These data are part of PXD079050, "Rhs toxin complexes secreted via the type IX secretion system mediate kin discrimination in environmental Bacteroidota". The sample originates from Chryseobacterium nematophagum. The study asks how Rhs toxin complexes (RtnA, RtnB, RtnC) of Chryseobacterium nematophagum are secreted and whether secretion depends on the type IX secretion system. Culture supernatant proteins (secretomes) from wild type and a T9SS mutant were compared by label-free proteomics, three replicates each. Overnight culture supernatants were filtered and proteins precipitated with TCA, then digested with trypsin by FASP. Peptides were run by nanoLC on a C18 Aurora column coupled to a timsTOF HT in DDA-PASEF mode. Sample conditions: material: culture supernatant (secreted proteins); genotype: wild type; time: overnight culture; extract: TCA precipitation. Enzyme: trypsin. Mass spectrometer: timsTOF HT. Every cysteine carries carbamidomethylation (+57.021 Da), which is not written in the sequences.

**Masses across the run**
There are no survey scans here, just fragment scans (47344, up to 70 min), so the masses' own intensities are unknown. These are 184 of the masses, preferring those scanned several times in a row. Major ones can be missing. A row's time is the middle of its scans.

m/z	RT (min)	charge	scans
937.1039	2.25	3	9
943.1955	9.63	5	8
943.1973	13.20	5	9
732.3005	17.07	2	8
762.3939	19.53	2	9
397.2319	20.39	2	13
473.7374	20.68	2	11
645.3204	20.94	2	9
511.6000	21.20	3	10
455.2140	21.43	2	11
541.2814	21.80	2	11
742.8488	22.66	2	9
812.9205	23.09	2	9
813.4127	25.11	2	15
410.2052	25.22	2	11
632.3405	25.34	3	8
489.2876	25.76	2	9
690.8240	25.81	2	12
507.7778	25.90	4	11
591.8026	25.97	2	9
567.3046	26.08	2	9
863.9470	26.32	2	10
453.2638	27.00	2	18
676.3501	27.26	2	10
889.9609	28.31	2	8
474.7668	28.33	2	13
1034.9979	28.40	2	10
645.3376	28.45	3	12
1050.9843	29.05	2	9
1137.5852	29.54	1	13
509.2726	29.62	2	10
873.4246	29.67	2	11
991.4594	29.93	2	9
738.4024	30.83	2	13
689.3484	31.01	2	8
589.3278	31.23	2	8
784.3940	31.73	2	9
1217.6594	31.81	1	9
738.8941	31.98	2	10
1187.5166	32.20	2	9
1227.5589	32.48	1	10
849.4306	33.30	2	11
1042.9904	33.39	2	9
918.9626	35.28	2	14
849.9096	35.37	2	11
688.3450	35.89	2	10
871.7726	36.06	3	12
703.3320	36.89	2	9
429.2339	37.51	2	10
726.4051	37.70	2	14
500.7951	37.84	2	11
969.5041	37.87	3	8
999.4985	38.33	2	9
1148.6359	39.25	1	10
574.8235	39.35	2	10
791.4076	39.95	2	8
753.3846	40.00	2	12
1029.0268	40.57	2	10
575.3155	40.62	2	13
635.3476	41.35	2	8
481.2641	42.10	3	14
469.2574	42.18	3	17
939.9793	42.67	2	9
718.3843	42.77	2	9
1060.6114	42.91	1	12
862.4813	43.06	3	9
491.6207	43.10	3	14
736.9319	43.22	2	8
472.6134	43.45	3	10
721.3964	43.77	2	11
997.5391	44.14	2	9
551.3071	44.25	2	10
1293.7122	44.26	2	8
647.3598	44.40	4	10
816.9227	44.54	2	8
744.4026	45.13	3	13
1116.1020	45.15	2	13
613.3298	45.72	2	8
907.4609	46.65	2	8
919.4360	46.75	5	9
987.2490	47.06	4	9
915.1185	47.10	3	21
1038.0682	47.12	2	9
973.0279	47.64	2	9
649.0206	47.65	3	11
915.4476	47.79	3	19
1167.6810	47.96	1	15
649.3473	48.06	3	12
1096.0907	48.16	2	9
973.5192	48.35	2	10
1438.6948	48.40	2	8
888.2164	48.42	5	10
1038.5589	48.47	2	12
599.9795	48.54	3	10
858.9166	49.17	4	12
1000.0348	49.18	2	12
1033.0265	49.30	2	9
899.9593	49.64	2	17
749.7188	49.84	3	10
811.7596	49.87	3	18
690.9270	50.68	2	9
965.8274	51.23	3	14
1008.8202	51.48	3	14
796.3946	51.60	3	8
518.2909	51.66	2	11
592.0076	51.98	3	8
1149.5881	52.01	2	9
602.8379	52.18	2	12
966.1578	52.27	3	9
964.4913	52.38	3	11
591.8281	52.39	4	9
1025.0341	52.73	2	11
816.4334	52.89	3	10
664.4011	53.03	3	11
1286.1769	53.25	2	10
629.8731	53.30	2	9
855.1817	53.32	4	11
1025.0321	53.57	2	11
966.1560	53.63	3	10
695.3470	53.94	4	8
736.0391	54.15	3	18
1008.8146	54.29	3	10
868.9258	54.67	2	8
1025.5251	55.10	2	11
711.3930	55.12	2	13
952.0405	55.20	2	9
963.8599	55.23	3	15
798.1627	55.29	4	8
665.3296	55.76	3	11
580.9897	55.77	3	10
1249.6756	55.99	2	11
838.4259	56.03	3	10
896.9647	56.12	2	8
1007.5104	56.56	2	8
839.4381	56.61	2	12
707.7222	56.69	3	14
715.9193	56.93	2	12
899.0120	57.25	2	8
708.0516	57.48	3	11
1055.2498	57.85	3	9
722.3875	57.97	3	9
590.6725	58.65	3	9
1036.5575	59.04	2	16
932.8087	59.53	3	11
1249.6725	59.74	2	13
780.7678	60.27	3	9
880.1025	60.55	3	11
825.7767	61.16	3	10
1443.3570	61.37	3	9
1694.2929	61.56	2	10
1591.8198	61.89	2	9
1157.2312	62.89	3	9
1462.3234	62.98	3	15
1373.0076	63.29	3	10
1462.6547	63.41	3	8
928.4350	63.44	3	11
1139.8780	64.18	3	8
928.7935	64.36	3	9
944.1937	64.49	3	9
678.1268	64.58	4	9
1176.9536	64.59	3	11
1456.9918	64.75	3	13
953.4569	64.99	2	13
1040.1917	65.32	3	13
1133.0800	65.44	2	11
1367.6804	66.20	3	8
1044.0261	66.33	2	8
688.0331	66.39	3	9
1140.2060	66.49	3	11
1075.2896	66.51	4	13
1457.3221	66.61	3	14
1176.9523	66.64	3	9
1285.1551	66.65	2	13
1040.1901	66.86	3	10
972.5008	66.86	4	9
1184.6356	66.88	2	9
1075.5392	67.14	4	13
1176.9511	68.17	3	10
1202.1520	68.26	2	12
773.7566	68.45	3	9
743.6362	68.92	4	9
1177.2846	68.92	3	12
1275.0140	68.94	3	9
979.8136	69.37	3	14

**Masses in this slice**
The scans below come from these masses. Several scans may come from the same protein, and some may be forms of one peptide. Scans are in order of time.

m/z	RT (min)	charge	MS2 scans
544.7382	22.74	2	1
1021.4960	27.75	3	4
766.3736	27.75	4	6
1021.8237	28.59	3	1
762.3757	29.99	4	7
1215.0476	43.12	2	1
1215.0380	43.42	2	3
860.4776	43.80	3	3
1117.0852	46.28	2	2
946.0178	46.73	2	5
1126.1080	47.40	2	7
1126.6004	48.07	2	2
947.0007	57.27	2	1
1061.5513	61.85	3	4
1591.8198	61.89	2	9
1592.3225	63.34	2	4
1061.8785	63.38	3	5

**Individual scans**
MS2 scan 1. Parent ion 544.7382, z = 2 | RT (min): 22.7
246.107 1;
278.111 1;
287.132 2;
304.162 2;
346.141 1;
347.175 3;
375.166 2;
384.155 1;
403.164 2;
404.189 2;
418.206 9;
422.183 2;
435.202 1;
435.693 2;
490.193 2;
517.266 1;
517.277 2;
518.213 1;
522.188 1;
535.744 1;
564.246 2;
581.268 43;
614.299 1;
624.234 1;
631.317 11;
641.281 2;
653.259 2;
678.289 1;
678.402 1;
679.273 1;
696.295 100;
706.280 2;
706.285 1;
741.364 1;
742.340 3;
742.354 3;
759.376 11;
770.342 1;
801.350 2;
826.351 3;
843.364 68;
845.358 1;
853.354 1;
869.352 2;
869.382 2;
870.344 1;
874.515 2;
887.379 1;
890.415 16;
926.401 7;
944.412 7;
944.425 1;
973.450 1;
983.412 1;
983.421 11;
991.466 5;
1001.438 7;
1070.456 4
Interpretation: SGTFDYNER
Probability: 0.99
Source protein: T9SS C-terminal target domain-containing protein (D1632_17425, A0A3M7L956)
Ion assignments: 246.107 (b3), 287.132 (y2-NH3), 304.162 (y2), 375.166 (b4-H2O), 418.206 (y3), 422.183 (y6^2+), 490.193 (b5-H2O), 564.246 (y4-NH3), 581.268 (y4), 653.259 (b6-H2O), 678.289 (y5-H2O), 679.273 (y5-NH3), 696.295 (y5), 843.364 (y6), 926.401 (y7-H2O), 944.412 (y7), 983.421 (y8-H2O), 1001.438 (y8)

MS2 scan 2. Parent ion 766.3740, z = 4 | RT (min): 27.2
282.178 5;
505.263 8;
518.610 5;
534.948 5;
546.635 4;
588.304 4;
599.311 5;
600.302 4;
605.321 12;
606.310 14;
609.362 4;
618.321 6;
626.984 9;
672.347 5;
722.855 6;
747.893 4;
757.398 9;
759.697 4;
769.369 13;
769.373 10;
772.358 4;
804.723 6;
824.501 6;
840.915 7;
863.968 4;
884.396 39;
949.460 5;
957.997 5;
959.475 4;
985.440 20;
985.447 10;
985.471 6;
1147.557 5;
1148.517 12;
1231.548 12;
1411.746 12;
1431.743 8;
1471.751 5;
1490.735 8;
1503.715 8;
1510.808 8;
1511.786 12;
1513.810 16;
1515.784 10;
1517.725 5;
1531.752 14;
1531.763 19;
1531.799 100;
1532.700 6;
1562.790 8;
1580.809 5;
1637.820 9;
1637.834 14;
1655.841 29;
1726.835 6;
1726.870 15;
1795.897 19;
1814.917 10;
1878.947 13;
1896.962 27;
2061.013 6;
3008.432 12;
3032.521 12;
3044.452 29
Interpretation: VTVKPNGKPVM(+15.99)ENTSGASTYTDYTGVN(+0.98)SK
Probability: 0.85
Source protein: T9SS C-terminal target domain-containing protein (D1632_17425, A0A3M7L956)
Ion assignments: 282.178 (b3-H2O), 505.263 (y5), 588.304 (y6-H2O), 606.310 (y6), 747.893 (b14-NH3^2+), 769.373 (y7), 824.501 (b8), 884.396 (y8), 949.460 (b19-NH3^2+), 957.997 (b19^2+), 985.447 (y9), 1147.557 (b22^2+), 1148.517 (y10), 1231.548 (y11-H2O), 1511.786 (b14), 1580.809 (b15-H2O), 1637.834 (b16-H2O), 1655.841 (b16), 1726.870 (b17), 1795.897 (b18-H2O), 1896.962 (b19-H2O), 2061.013 (b20-NH3)

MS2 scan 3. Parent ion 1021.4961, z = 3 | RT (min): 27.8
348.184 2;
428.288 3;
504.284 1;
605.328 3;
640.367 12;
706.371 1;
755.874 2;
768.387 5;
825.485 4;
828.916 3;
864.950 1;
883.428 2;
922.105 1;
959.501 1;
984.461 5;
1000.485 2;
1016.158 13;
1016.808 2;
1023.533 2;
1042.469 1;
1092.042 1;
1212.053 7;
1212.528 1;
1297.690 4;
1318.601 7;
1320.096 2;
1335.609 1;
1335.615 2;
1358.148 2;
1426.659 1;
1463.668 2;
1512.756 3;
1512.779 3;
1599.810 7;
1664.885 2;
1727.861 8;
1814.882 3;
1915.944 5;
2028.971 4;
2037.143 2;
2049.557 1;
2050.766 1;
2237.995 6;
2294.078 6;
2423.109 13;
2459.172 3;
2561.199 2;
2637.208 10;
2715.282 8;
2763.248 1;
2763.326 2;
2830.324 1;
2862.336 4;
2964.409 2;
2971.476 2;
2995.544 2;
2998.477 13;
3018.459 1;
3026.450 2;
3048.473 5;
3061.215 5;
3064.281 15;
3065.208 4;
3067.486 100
Interpretation: VTVKPN(+0.98)GKPVM(+15.99)ENTSGASTYTDYTGVNSK
Probability: 0.98
Source protein: T9SS C-terminal target domain-containing protein (D1632_17425, A0A3M7L956)
Ion assignments: 348.184 (y3), 428.288 (b4), 504.284 (y5), 605.328 (y6), 640.367 (b6), 706.371 (b13^2+), 768.387 (y7), 825.485 (b8), 828.916 (b16^2+), 883.428 (y8), 984.461 (y9), 1212.053 (y23^2+), 1297.690 (b12), 1318.601 (y12-NH3), 1335.609 (y12), 1358.148 (b26^2+), 1463.668 (y14), 1512.779 (b14), 1599.810 (b15), 1727.861 (b17), 1814.882 (b18), 1915.944 (b19), 2237.995 (y21), 2423.109 (y23), 2715.282 (b26), 2763.248 (y26), 2862.336 (y27)

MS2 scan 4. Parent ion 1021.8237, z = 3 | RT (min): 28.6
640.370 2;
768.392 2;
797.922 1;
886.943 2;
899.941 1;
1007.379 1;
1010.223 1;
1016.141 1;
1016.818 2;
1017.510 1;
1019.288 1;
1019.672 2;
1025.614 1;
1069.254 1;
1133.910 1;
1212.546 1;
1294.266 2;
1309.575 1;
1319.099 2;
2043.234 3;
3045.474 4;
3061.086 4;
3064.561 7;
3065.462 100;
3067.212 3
Interpretation: VTVKPN(+0.98)GKPVM(+15.99)EN(+0.98)TSGASTYTDYTGVNSK
Probability: 0.50
Source protein: T9SS C-terminal target domain-containing protein (D1632_17425, A0A3M7L956), if the peptide is right
Ion assignments: 640.370 (b6), 768.392 (y7), 899.941 (b18-NH3^2+), 1016.141 (parent-NH3^3+), 1212.546 (y23^2+), 1309.575 (y25-H2O^2+)

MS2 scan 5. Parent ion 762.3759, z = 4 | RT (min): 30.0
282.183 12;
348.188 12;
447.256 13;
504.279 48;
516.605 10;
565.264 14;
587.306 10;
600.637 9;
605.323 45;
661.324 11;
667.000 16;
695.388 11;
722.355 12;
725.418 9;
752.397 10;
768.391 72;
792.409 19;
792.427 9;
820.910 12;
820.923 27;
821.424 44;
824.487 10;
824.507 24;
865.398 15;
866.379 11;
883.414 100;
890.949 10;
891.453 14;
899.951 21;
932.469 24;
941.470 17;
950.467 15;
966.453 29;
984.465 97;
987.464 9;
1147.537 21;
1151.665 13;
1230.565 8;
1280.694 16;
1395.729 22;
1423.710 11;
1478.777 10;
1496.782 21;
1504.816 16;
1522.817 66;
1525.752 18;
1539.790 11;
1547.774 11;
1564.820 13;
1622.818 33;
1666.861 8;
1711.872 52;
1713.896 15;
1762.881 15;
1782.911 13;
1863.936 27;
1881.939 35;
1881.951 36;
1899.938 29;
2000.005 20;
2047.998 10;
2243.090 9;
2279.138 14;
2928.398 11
Compared with scan 3, the neutral mass is about 15.99 Da lighter. Recurring here: scan 3's y3, y5, y6, y7, y8 and y9. Moved by the same mass, divided by the ion's charge: that scan's b14 to 1496.782, b16^2+ to 820.923, b17 to 1711.872, b19 to 1899.938.
Interpretation: VTVKPNGKPVMEN(+0.98)TSGASTYTDYTGVNSK
Probability: 0.95
Source protein: T9SS C-terminal target domain-containing protein (D1632_17425, A0A3M7L956)
Ion assignments: 282.183 (b3-H2O), 348.188 (y3), 447.256 (y4), 504.279 (y5), 565.264 (y10-H2O^2+), 587.306 (y6-H2O), 605.323 (y6), 768.391 (y7), 792.409 (b15^2+), 820.923 (b16^2+), 821.424 (b16^2+ isotope), 824.507 (b8), 865.398 (y8-H2O), 866.379 (y8-NH3), 883.414 (y8), 890.949 (b18-H2O^2+), 891.453 (b18-NH3^2+), 899.951 (b18^2+), 941.470 (b19-H2O^2+), 950.467 (b19^2+), 966.453 (y9-H2O), 984.465 (y9), 1147.537 (y10), 1151.665 (b11), 1230.565 (y11-H2O), 1280.694 (b12), 1395.729 (b13), 1478.777 (b14-H2O), 1496.782 (b14), 1622.818 (b16-H2O), 1711.872 (b17), 1881.939 (b19-H2O), 1899.938 (b19)

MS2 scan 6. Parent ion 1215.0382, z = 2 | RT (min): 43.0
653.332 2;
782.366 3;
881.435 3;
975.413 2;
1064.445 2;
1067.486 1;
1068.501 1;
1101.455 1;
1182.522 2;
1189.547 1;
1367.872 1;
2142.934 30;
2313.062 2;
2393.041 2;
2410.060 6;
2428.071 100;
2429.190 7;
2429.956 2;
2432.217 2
Interpretation: DGIPVNCTNFQN(+0.98)GEVEDYTVR as its M+1 isotope
Probability: 0.85
Source protein: T9SS C-terminal target domain-containing protein (D1632_17425, A0A3M7L956)
Ion assignments: 653.332 (y5), 782.366 (y6), 881.435 (y7), 1067.486 (y9), 1101.455 (b10-NH3), 1182.522 (y10), 2142.934 (y18), 2313.062 (y20), 2428.071 (parent)

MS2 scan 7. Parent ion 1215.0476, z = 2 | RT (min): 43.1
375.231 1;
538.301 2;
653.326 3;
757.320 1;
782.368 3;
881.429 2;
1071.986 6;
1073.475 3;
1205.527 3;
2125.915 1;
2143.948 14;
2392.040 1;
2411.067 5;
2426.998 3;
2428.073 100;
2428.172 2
Interpretation: DGIPVNCTNFQN(+0.98)GEVEDYTVR as its M+1 isotope
Probability: 0.70
Runners-up: DGIPVN(+0.98)CTNFQN(+0.98)GEVEDYTVR (0.05)
Source protein: T9SS C-terminal target domain-containing protein (D1632_17425, A0A3M7L956), if the peptide is right
Ion assignments, taking the likeliest candidate: 375.231 (y3), 538.301 (y4), 653.326 (y5), 782.368 (y6), 881.429 (y7), 1071.986 (y18^2+), 1205.527 (parent-H2O^2+), 2125.915 (y18-NH3), 2428.073 (parent)

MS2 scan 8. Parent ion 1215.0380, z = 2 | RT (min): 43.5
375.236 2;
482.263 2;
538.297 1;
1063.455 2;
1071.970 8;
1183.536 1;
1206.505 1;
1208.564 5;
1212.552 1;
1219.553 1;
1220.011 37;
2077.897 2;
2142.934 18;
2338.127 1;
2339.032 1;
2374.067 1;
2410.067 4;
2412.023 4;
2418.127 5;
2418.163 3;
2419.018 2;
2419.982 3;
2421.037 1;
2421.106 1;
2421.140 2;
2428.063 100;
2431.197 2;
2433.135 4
Interpretation: DGIPVNCTN(+0.98)FQNGEVEDYTVR as its M+1 isotope
Probability: 0.45
Runners-up: DGIPVNCTNFQ(+0.98)NGEVEDYTVR as its M+1 isotope (0.15)
Source protein: T9SS C-terminal target domain-containing protein (D1632_17425, A0A3M7L956), if the peptide is right
Ion assignments, taking the likeliest candidate: 375.236 (y3), 482.263 (b5), 538.297 (y4), 1063.455 (y18-NH3^2+), 1071.970 (y18^2+), 2142.934 (y18), 2428.063 (parent)

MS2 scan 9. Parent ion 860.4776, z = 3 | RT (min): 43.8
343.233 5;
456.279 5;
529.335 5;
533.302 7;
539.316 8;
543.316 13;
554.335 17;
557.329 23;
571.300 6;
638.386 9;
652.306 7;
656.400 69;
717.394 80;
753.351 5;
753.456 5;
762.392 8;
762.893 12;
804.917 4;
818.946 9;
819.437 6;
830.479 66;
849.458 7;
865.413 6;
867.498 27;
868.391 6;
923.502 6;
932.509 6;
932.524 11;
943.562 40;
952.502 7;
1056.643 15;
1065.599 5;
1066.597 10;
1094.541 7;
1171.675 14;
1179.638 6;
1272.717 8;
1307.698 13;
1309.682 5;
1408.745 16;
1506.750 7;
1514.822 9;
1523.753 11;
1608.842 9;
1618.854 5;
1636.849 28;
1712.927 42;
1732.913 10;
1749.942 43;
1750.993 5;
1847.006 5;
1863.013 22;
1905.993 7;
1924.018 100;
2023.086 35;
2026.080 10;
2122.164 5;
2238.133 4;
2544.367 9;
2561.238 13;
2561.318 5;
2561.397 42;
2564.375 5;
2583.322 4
Interpretation: ISKQ(+0.98)VVPNPTNQTDILIYPNPVK
Probability: 0.95
Source protein: T9SS C-terminal target domain-containing protein (D1632_17425, A0A3M7L956)
Ion assignments: 343.233 (y3), 456.279 (KQ(+0.98)VV internal), 529.335 (a5), 533.302 (b10^2+), 539.316 (b5-H2O), 554.335 (y5), 557.329 (b5), 638.386 (b6-H2O), 652.306 (PNPTNQ internal), 656.400 (b6), 717.394 (y6), 753.456 (b7), 762.392 (b14^2+), 762.893 (b14^2+ isotope), 830.479 (y7), 867.498 (b8), 923.502 (b17-NH3^2+), 943.562 (y8), 1056.643 (y9), 1065.599 (b10), 1171.675 (y10), 1179.638 (b11), 1272.717 (y11), 1307.698 (b12), 1408.745 (b13), 1506.750 (b14-NH3), 1514.822 (y13), 1523.753 (b14), 1618.854 (b15-H2O), 1636.849 (b15), 1712.927 (y15), 1732.913 (b16-NH3), 1749.942 (b16), 1863.013 (b17), 1905.993 (y17-H2O), 1924.018 (y17), 2023.086 (y18), 2026.080 (b18), 2122.164 (y19)

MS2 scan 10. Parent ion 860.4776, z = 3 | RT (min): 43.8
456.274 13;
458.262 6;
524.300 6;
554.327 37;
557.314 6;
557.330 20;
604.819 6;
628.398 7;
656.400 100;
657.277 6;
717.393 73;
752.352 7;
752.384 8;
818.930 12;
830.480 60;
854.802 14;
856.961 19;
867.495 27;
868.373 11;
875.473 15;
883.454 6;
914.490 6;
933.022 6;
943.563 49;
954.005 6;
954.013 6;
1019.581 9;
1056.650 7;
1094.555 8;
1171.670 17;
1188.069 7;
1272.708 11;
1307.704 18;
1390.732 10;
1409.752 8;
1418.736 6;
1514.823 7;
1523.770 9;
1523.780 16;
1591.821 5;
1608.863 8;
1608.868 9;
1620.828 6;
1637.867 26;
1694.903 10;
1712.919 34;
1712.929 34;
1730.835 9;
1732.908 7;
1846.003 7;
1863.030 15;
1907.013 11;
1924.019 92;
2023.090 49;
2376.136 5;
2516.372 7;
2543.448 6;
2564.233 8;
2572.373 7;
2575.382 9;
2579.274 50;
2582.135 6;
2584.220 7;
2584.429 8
The same precursor as scan 9 and at about the same time. The peaks in common include scan 9's y8, y9, y10, y11, y13, y15, y17 and y18.
Interpretation: ISKQ(+0.98)VVPNPTNQTDILIYPNPVK
Probability: 0.95
Source protein: T9SS C-terminal target domain-containing protein (D1632_17425, A0A3M7L956)
Ion assignments: 458.262 (b4), 524.300 (b10-H2O^2+), 554.327 (y5), 557.330 (b5), 656.400 (b6), 717.393 (y6), 818.930 (b15^2+), 830.480 (y7), 854.802 (parent-NH3^3+), 856.961 (y15^2+), 867.495 (b8), 875.473 (b16^2+), 943.563 (y8), 954.005 (y17-NH3^2+), 1056.650 (y9), 1171.670 (y10), 1272.708 (y11), 1307.704 (b12), 1390.732 (b13-H2O), 1514.823 (y13), 1523.770 (b14), 1694.903 (y15-H2O), 1712.919 (y15), 1732.908 (b16-NH3), 1846.003 (b17-NH3), 1863.030 (b17), 1907.013 (y17-NH3), 1924.019 (y17), 2023.090 (y18)

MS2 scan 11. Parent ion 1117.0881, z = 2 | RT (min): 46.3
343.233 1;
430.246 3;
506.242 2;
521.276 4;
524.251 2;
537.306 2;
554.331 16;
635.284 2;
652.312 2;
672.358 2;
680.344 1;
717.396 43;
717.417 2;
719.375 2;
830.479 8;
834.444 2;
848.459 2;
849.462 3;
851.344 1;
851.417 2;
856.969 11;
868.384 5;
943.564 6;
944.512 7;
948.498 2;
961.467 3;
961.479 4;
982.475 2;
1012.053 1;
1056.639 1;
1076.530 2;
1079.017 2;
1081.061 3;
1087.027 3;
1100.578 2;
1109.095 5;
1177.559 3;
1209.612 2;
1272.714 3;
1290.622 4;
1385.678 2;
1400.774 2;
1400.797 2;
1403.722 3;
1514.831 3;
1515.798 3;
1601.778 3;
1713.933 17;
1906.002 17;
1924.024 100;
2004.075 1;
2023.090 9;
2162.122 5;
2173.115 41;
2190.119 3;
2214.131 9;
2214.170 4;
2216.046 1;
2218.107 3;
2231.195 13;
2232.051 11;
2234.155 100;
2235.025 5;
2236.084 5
Relative to scan 9, the neutral mass is about 346.25 Da lighter. The peaks in common include scan 9's y6, y7, y8, y9, y11, y13, y17 and y18. Moved by the same mass: scan 9's b15 to 1290.622 (b12 here), b16 to 1403.722 (b13 here).
Interpretation: (-17.03)-QVVPNPTNQTDILIYPNPVK
Probability: 0.90
Source protein: T9SS C-terminal target domain-containing protein (D1632_17425, A0A3M7L956)
Ion assignments: 343.233 (y3), 521.276 (b5), 524.251 (PNPTN internal), 537.306 (y5-NH3), 554.331 (y5), 652.312 (PNPTNQ internal), 717.396 (y6), 719.375 (b7), 830.479 (y7), 848.459 (y15-NH3^2+), 856.969 (y15^2+), 943.564 (y8), 961.479 (b9), 1012.053 (y18^2+), 1056.639 (y9), 1177.559 (b11), 1272.714 (y11), 1290.622 (b12), 1400.774 (y12), 1403.722 (b13), 1514.831 (y13), 1906.002 (y17-H2O), 1924.024 (y17), 2023.090 (y18)

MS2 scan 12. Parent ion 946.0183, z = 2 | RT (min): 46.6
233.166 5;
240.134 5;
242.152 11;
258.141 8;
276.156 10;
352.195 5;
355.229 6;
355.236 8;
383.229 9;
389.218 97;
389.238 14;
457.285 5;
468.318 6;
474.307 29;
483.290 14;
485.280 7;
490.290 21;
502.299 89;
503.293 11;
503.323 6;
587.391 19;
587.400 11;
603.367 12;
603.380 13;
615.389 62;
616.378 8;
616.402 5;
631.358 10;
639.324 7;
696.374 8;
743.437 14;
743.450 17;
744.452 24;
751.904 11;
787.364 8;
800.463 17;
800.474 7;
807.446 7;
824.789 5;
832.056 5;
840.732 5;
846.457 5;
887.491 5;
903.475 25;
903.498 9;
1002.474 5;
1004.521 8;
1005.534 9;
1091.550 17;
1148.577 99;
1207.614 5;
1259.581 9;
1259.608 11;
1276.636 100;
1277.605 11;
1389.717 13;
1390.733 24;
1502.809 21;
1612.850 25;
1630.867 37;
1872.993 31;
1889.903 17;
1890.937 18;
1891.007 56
Interpretation: FIQLIQGSTGNEITIEK
Probability: 0.99
Source protein: T9SS C-terminal target domain-containing protein (D1632_17425, A0A3M7L956)
Ion assignments: 233.166 (a2), 258.141 (y2-H2O), 276.156 (y2), 355.236 (IQL internal), 389.218 (b3), 389.238 (y3), 468.318 (IQLI internal), 474.307 (a4), 483.290 (QLIQ internal), 485.280 (b4-NH3), 490.290 (y4), 502.299 (b4), 587.391 (a5), 603.367 (y5), 615.389 (b5), 743.450 (b6), 751.904 (y14^2+), 800.463 (b7), 846.457 (y7), 887.491 (b8), 903.475 (y8), 1004.521 (y9), 1005.534 (y9 isotope), 1091.550 (y10), 1148.577 (y11), 1259.608 (y12-NH3), 1276.636 (y12), 1389.717 (y13), 1502.809 (b14), 1612.850 (y15-H2O), 1630.867 (y15), 1891.007 (parent)

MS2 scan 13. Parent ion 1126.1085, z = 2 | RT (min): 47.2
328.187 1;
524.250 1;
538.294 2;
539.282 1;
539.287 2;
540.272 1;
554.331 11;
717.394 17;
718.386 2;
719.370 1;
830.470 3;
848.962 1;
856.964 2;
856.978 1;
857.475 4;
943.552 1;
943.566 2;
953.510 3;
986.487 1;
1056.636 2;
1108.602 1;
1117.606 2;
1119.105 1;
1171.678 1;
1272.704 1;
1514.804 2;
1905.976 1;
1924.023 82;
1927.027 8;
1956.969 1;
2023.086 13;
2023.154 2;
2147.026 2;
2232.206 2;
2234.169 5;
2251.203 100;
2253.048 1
Interpretation: QVVPNPTNQTDILIYPNPVK as its M+1 isotope
Probability: 0.70
Runners-up: Q(+0.98)VVPNPTNQTDILIYPNPVK (0.15)
Source protein: T9SS C-terminal target domain-containing protein (D1632_17425, A0A3M7L956)
Ion assignments, taking the likeliest candidate: 524.250 (PNPTN internal), 538.294 (b5), 554.331 (y5), 717.394 (y6), 718.386 (b7-H2O), 719.370 (b7-NH3), 830.470 (y7), 856.964 (y15^2+), 943.566 (y8), 953.510 (y17-H2O^2+), 1056.636 (y9), 1171.678 (y10), 1272.704 (y11), 1514.804 (y13), 1905.976 (y17-H2O), 1924.023 (y17), 2023.086 (y18)

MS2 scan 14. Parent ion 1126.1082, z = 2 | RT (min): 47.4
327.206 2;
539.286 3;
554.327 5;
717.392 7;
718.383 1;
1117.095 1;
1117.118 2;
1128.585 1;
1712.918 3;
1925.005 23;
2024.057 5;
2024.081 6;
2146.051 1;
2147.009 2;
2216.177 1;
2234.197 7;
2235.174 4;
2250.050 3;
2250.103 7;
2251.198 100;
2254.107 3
Against scan 9, this peptide measures about 328.21 Da lighter. Shared peaks include scan 9's y5, y6 and y15. Shifted by that mass: that scan's b8 to 539.286 (b5 here).
Interpretation: QVVPN(+0.98)PTNQTDILIYPNPVK
Probability: 0.85
Source protein: T9SS C-terminal target domain-containing protein (D1632_17425, A0A3M7L956)
Ion assignments: 327.206 (b3), 539.286 (b5), 554.327 (y5), 717.392 (y6), 1117.095 (parent-H2O^2+), 1712.918 (y15), 1925.005 (y17), 2024.081 (y18), 2251.198 (parent)

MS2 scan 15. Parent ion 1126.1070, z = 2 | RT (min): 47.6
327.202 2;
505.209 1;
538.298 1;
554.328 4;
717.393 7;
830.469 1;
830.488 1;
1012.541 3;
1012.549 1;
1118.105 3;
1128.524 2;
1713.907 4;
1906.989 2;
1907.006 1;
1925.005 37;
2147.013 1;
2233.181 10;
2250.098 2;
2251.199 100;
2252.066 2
Interpretation: QVVPNPTNQ(+0.98)TDILIYPNPVK
Probability: 0.50
Runners-up: QVVPNPTN(+0.98)QTDILIYPNPVK (0.35)
Source protein: T9SS C-terminal target domain-containing protein (D1632_17425, A0A3M7L956)
Ion assignments, taking the likeliest candidate: 327.202 (b3), 538.298 (b5), 554.328 (y5), 717.393 (y6), 830.469 (y7), 1012.541 (y18^2+), 1713.907 (y15), 1906.989 (y17-H2O), 1925.005 (y17), 2251.199 (parent)

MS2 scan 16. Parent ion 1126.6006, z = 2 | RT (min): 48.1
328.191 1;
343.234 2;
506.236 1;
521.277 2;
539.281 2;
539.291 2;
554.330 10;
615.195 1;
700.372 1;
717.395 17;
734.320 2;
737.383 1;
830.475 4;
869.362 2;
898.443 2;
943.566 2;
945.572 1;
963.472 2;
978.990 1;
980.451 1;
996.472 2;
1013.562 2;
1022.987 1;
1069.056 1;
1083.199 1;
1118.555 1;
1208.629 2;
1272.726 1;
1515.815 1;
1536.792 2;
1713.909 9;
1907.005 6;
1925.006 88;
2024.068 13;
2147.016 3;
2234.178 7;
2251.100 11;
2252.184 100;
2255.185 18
Relative to scan 14, this peptide measures about 0.98 Da heavier. The peaks in common include scan 14's b5, y5, y6, y17 and y18. Moved by the same mass: that scan's b3 to 328.191, y15 to 1713.909.
Interpretation: Q(+0.98)VVPNPTNQ(+0.98)TDILIYPNPVK
Probability: 0.50
Runners-up: Q(+0.98)VVPNPTN(+0.98)QTDILIYPNPVK (0.45)
Source protein: T9SS C-terminal target domain-containing protein (D1632_17425, A0A3M7L956)
Ion assignments, taking the likeliest candidate: 328.191 (b3), 343.234 (y3), 521.277 (b5-H2O), 539.281 (b5), 554.330 (y5), 700.372 (y6-NH3), 717.395 (y6), 737.383 (b7), 830.475 (y7), 943.566 (y8), 1272.726 (y11), 1515.815 (y13), 1713.909 (y15), 1907.005 (y17-H2O), 1925.006 (y17), 2024.068 (y18), 2252.184 (parent)

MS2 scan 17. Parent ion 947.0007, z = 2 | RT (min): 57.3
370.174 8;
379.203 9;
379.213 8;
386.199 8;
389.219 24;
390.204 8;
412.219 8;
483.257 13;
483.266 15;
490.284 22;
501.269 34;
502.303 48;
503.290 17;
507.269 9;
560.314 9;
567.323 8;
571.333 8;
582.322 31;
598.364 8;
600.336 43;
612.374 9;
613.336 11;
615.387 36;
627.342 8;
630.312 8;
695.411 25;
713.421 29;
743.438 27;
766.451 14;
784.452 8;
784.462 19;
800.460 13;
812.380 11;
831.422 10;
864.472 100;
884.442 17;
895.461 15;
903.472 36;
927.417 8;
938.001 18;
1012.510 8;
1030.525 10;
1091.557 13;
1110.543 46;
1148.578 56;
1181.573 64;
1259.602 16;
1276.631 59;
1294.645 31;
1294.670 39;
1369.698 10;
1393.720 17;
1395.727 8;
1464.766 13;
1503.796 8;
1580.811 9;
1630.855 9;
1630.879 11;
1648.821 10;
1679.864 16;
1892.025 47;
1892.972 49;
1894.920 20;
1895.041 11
Interpretation: FIQLIQ(+0.98)GSTGNEITIEK as its M+1 isotope
Probability: 0.70
Runners-up: FIQ(+0.98)LIQGSTGNEITIEK as its M+1 isotope (0.10)
Source protein: T9SS C-terminal target domain-containing protein (D1632_17425, A0A3M7L956), if the peptide is right
Ion assignments, taking the likeliest candidate: 389.219 (b3), 490.284 (y4), 502.303 (b4), 598.364 (b5-NH3), 615.387 (b5), 630.312 (y12-H2O^2+), 903.472 (y8), 938.001 (parent-NH3^2+), 1091.557 (y10), 1148.578 (y11), 1259.602 (y12-H2O)

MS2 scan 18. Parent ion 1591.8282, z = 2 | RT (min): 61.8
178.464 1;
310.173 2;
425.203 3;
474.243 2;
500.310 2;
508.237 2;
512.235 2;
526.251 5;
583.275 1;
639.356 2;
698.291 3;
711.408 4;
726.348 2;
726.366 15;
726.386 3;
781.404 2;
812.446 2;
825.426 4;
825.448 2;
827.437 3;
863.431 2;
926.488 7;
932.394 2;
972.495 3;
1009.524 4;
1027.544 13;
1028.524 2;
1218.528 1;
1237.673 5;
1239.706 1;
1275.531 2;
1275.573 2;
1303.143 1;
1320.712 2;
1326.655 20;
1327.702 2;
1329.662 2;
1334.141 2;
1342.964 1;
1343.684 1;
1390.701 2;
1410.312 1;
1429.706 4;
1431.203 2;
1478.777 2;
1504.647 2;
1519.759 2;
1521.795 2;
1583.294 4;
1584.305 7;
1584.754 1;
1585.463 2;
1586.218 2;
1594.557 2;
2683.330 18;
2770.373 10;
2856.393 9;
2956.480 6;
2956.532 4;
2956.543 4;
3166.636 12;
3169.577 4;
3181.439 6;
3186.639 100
Interpretation: ILVSSPNTNTPITGTFNVPADAFVSLTDYK
Probability: 0.99
Source protein: T9SS C-terminal target domain-containing protein (D1632_17425, A0A3M7L956)
Ion assignments: 310.173 (y2), 425.203 (y3), 500.310 (b5), 508.237 (y4-H2O), 526.251 (y4), 711.408 (b7), 726.366 (y6), 812.446 (b8), 825.426 (y7), 926.488 (b9), 972.495 (y8), 1009.524 (b10-H2O), 1027.544 (b10), 1237.673 (b12), 1320.712 (b13-H2O), 1326.655 (y12), 1478.777 (b15-H2O), 1583.294 (parent-NH3^2+), 2683.330 (y25), 2770.373 (y26), 2856.393 (b28-NH3), 2956.480 (y28)

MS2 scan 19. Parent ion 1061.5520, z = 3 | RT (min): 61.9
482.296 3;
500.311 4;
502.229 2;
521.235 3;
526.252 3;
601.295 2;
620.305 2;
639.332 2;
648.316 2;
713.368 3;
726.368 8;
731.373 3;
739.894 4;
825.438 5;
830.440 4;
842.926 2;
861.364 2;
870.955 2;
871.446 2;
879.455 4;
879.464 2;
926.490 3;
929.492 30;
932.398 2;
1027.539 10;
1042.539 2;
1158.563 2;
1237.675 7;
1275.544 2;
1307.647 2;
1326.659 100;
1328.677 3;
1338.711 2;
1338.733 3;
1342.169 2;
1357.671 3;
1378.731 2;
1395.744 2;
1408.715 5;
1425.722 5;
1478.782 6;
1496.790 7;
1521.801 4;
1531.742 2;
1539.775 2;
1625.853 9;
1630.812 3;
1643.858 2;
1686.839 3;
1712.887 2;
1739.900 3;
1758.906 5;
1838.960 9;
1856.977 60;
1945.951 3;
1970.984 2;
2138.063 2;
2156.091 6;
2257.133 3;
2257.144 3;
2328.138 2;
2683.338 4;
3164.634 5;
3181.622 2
The same neutral mass as scan 18, at another charge and at about the same time. Recurring here: that scan's b9, b10, b12, y4, y6, y7, y12 and y25.
Interpretation: ILVSSPNTNTPITGTFNVPADAFVSLTDYK
Probability: 0.99
Source protein: T9SS C-terminal target domain-containing protein (D1632_17425, A0A3M7L956)
Ion assignments: 482.296 (b5-H2O), 500.311 (b5), 502.229 (PADAF internal), 526.252 (y4), 601.295 (PADAFV internal), 639.332 (y5), 713.368 (y13^2+), 726.368 (y6), 825.438 (y7), 926.490 (b9), 1027.539 (b10), 1158.563 (y10), 1237.675 (b12), 1326.659 (y12), 1338.733 (b13), 1342.169 (y25^2+), 1378.731 (b14-NH3), 1395.744 (b14), 1408.715 (y13-NH3), 1425.722 (y13), 1478.782 (b15-H2O), 1496.790 (b15), 1539.775 (y14), 1625.853 (b16-H2O), 1643.858 (b16), 1686.839 (y15), 1739.900 (b17-H2O), 1838.960 (b18-H2O), 1856.977 (b18), 1945.951 (y18), 2138.063 (y20-H2O), 2156.091 (y20), 2257.144 (y21), 2683.338 (y25)

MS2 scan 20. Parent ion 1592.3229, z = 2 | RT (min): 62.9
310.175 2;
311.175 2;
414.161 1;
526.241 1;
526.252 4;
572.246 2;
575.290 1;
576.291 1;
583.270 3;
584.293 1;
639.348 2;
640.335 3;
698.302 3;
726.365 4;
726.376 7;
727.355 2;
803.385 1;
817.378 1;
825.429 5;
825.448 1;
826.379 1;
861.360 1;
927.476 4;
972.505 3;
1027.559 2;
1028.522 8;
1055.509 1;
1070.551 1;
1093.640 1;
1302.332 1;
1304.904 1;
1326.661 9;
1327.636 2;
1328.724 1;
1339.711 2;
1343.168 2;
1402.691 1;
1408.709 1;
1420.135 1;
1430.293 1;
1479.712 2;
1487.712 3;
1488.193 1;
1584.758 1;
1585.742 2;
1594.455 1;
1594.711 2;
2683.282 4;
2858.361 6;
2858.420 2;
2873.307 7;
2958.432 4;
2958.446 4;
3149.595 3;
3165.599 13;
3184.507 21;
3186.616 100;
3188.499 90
Interpretation: ILVSSPNTN(+0.98)TPITGTFNVPADAFVSLTDYK
Probability: 0.45
Runners-up: ILVSSPN(+0.98)TNTPITGTFNVPADAFVSLTDYK (0.35)
Source protein: T9SS C-terminal target domain-containing protein (D1632_17425, A0A3M7L956), if the peptide is right
Ion assignments, taking the likeliest candidate: 310.175 (y2), 526.252 (y4), 726.365 (y6), 825.429 (y7), 927.476 (b9), 972.505 (y8), 1028.522 (b10), 1326.661 (y12), 1339.711 (b13), 1408.709 (y13-NH3), 2858.361 (y27)

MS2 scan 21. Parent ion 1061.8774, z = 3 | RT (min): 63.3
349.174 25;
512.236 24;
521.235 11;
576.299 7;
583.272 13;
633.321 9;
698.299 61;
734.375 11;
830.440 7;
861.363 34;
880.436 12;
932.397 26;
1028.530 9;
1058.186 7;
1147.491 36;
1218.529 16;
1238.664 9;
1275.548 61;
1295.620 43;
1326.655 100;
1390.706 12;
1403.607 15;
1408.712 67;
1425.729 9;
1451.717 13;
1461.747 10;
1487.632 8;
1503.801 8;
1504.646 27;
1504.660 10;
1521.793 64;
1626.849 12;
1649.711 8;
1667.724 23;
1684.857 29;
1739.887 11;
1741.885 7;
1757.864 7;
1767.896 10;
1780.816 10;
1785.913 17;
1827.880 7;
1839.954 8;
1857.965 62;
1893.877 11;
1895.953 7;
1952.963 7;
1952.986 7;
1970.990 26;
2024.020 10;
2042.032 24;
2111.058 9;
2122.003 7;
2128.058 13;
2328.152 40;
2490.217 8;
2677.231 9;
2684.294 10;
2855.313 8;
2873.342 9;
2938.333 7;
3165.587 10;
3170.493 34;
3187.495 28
Interpretation: ILVSSPNTN(+0.98)TPITGTFNVPADAFVSLTDYK
Probability: 0.30
Runners-up: ILVSSPN(+0.98)TNTPITGTFNVPADAFVSLTDYK (0.25)
Source protein: T9SS C-terminal target domain-containing protein (D1632_17425, A0A3M7L956), if the peptide is right
Ion assignments, taking the likeliest candidate: 1028.530 (b10), 1238.664 (b12), 1326.655 (y12), 1408.712 (y13-NH3), 1425.729 (y13), 1626.849 (b16-H2O), 1741.885 (b17-NH3), 1827.880 (y17-NH3), 1839.954 (b18-H2O), 1857.965 (b18), 2042.032 (y19-NH3), 2684.294 (y25)

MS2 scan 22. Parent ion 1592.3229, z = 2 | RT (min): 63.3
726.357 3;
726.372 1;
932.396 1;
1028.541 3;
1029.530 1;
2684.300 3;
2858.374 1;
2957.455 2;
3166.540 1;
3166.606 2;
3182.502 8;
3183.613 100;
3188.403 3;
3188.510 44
Interpretation: ILVSSPNTN(+0.98)TPITGTFNVPADAFVSLTDYK
Probability: 0.30
Runners-up: ILVSSPN(+0.98)TNTPITGTFNVPADAFVSLTDYK (0.25)
Source protein: T9SS C-terminal target domain-containing protein (D1632_17425, A0A3M7L956), if the peptide is right
Ion assignments, taking the likeliest candidate: 726.372 (y6), 1028.541 (b10), 2684.300 (y25), 2858.374 (y27), 2957.455 (y28), 3183.613 (parent)

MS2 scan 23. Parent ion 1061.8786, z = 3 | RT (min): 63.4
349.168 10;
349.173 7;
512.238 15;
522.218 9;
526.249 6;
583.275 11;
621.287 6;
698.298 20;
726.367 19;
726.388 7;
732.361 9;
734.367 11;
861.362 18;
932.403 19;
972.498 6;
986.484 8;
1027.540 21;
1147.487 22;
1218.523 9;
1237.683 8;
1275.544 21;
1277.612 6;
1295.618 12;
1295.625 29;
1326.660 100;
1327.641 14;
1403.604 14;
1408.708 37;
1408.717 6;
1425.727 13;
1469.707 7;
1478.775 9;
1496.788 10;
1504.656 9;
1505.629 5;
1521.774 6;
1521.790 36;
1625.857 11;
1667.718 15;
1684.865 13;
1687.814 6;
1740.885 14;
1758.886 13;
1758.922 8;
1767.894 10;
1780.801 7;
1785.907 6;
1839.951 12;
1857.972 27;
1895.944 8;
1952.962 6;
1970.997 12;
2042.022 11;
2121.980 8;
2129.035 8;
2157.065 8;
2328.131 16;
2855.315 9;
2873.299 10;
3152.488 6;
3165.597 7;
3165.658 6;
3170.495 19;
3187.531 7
Compared with scan 18, this peptide measures about 0.97 Da heavier. Shared peaks include scan 18's b10, b12, y4, y6, y8 and y12.
Interpretation: ILVSSPNTNTPITGTFN(+0.98)VPADAFVSLTDYK
Probability: 0.90
Source protein: T9SS C-terminal target domain-containing protein (D1632_17425, A0A3M7L956)
Ion assignments: 526.249 (y4), 726.367 (y6), 972.498 (y8), 986.484 (y28^3+), 1027.540 (b10), 1237.683 (b12), 1326.660 (y12), 1408.708 (y13-NH3), 1425.727 (y13), 1478.775 (b15-H2O), 1496.788 (b15), 1625.857 (b16-H2O), 1687.814 (y15), 1740.885 (b17-H2O), 1758.886 (b17), 1839.951 (b18-H2O), 1857.972 (b18), 2042.022 (y19-H2O), 2157.065 (y20)

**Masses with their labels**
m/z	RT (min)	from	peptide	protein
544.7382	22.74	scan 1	SGTFDYNER	T9SS C-terminal target domain-containing protein (A0A3M7L956)
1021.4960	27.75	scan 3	VTVKPN(+0.98)GKPVM(+15.99)ENTSGASTYTDYTGVNSK	T9SS C-terminal target domain-containing protein (A0A3M7L956)
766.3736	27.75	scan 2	VTVKPNGKPVM(+15.99)ENTSGASTYTDYTGVN(+0.98)SK	T9SS C-terminal target domain-containing protein (A0A3M7L956)
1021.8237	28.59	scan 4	VTVKPN(+0.98)GKPVM(+15.99)EN(+0.98)TSGASTYTDYTGVNSK (only a guess)	T9SS C-terminal target domain-containing protein (A0A3M7L956), if the peptide is right
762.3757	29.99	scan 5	VTVKPNGKPVMEN(+0.98)TSGASTYTDYTGVNSK	T9SS C-terminal target domain-containing protein (A0A3M7L956)
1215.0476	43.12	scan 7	DGIPVNCTNFQN(+0.98)GEVEDYTVR as its M+1 isotope (uncertain)	T9SS C-terminal target domain-containing protein (A0A3M7L956), if the peptide is right
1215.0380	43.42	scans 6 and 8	DGIPVNCTNFQN(+0.98)GEVEDYTVR as its M+1 isotope	T9SS C-terminal target domain-containing protein (A0A3M7L956)
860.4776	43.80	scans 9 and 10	ISKQ(+0.98)VVPNPTNQTDILIYPNPVK	T9SS C-terminal target domain-containing protein (A0A3M7L956)
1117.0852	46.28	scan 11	(-17.03)-QVVPNPTNQTDILIYPNPVK	T9SS C-terminal target domain-containing protein (A0A3M7L956)
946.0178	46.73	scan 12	FIQLIQGSTGNEITIEK	T9SS C-terminal target domain-containing protein (A0A3M7L956)
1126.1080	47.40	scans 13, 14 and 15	QVVPN(+0.98)PTNQTDILIYPNPVK	T9SS C-terminal target domain-containing protein (A0A3M7L956)
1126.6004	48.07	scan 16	Q(+0.98)VVPNPTNQ(+0.98)TDILIYPNPVK (site uncertain)	T9SS C-terminal target domain-containing protein (A0A3M7L956)
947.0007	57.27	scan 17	FIQLIQ(+0.98)GSTGNEITIEK as its M+1 isotope (uncertain)	T9SS C-terminal target domain-containing protein (A0A3M7L956), if the peptide is right
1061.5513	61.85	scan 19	ILVSSPNTNTPITGTFNVPADAFVSLTDYK	T9SS C-terminal target domain-containing protein (A0A3M7L956)
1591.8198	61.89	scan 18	ILVSSPNTNTPITGTFNVPADAFVSLTDYK	T9SS C-terminal target domain-containing protein (A0A3M7L956)
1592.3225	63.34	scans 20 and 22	ILVSSPNTN(+0.98)TPITGTFNVPADAFVSLTDYK (only a guess)	T9SS C-terminal target domain-containing protein (A0A3M7L956), if the peptide is right
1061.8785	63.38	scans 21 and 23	ILVSSPNTNTPITGTFN(+0.98)VPADAFVSLTDYK	T9SS C-terminal target domain-containing protein (A0A3M7L956)

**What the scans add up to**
- Scans 1, 2, 3, 5, 6, 9, 10, 11, 12, 13, 14, 15, 16, 18, 19 and 23: 7 peptides of T9SS C-terminal target domain-containing protein (D1632_17425, A0A3M7L956). These scans cover residues 1285-1330, 1350-1388 and 1399-1442 of its 1504 residues. Scans 4, 7, 8, 17, 20, 21 and 22 may belong here too.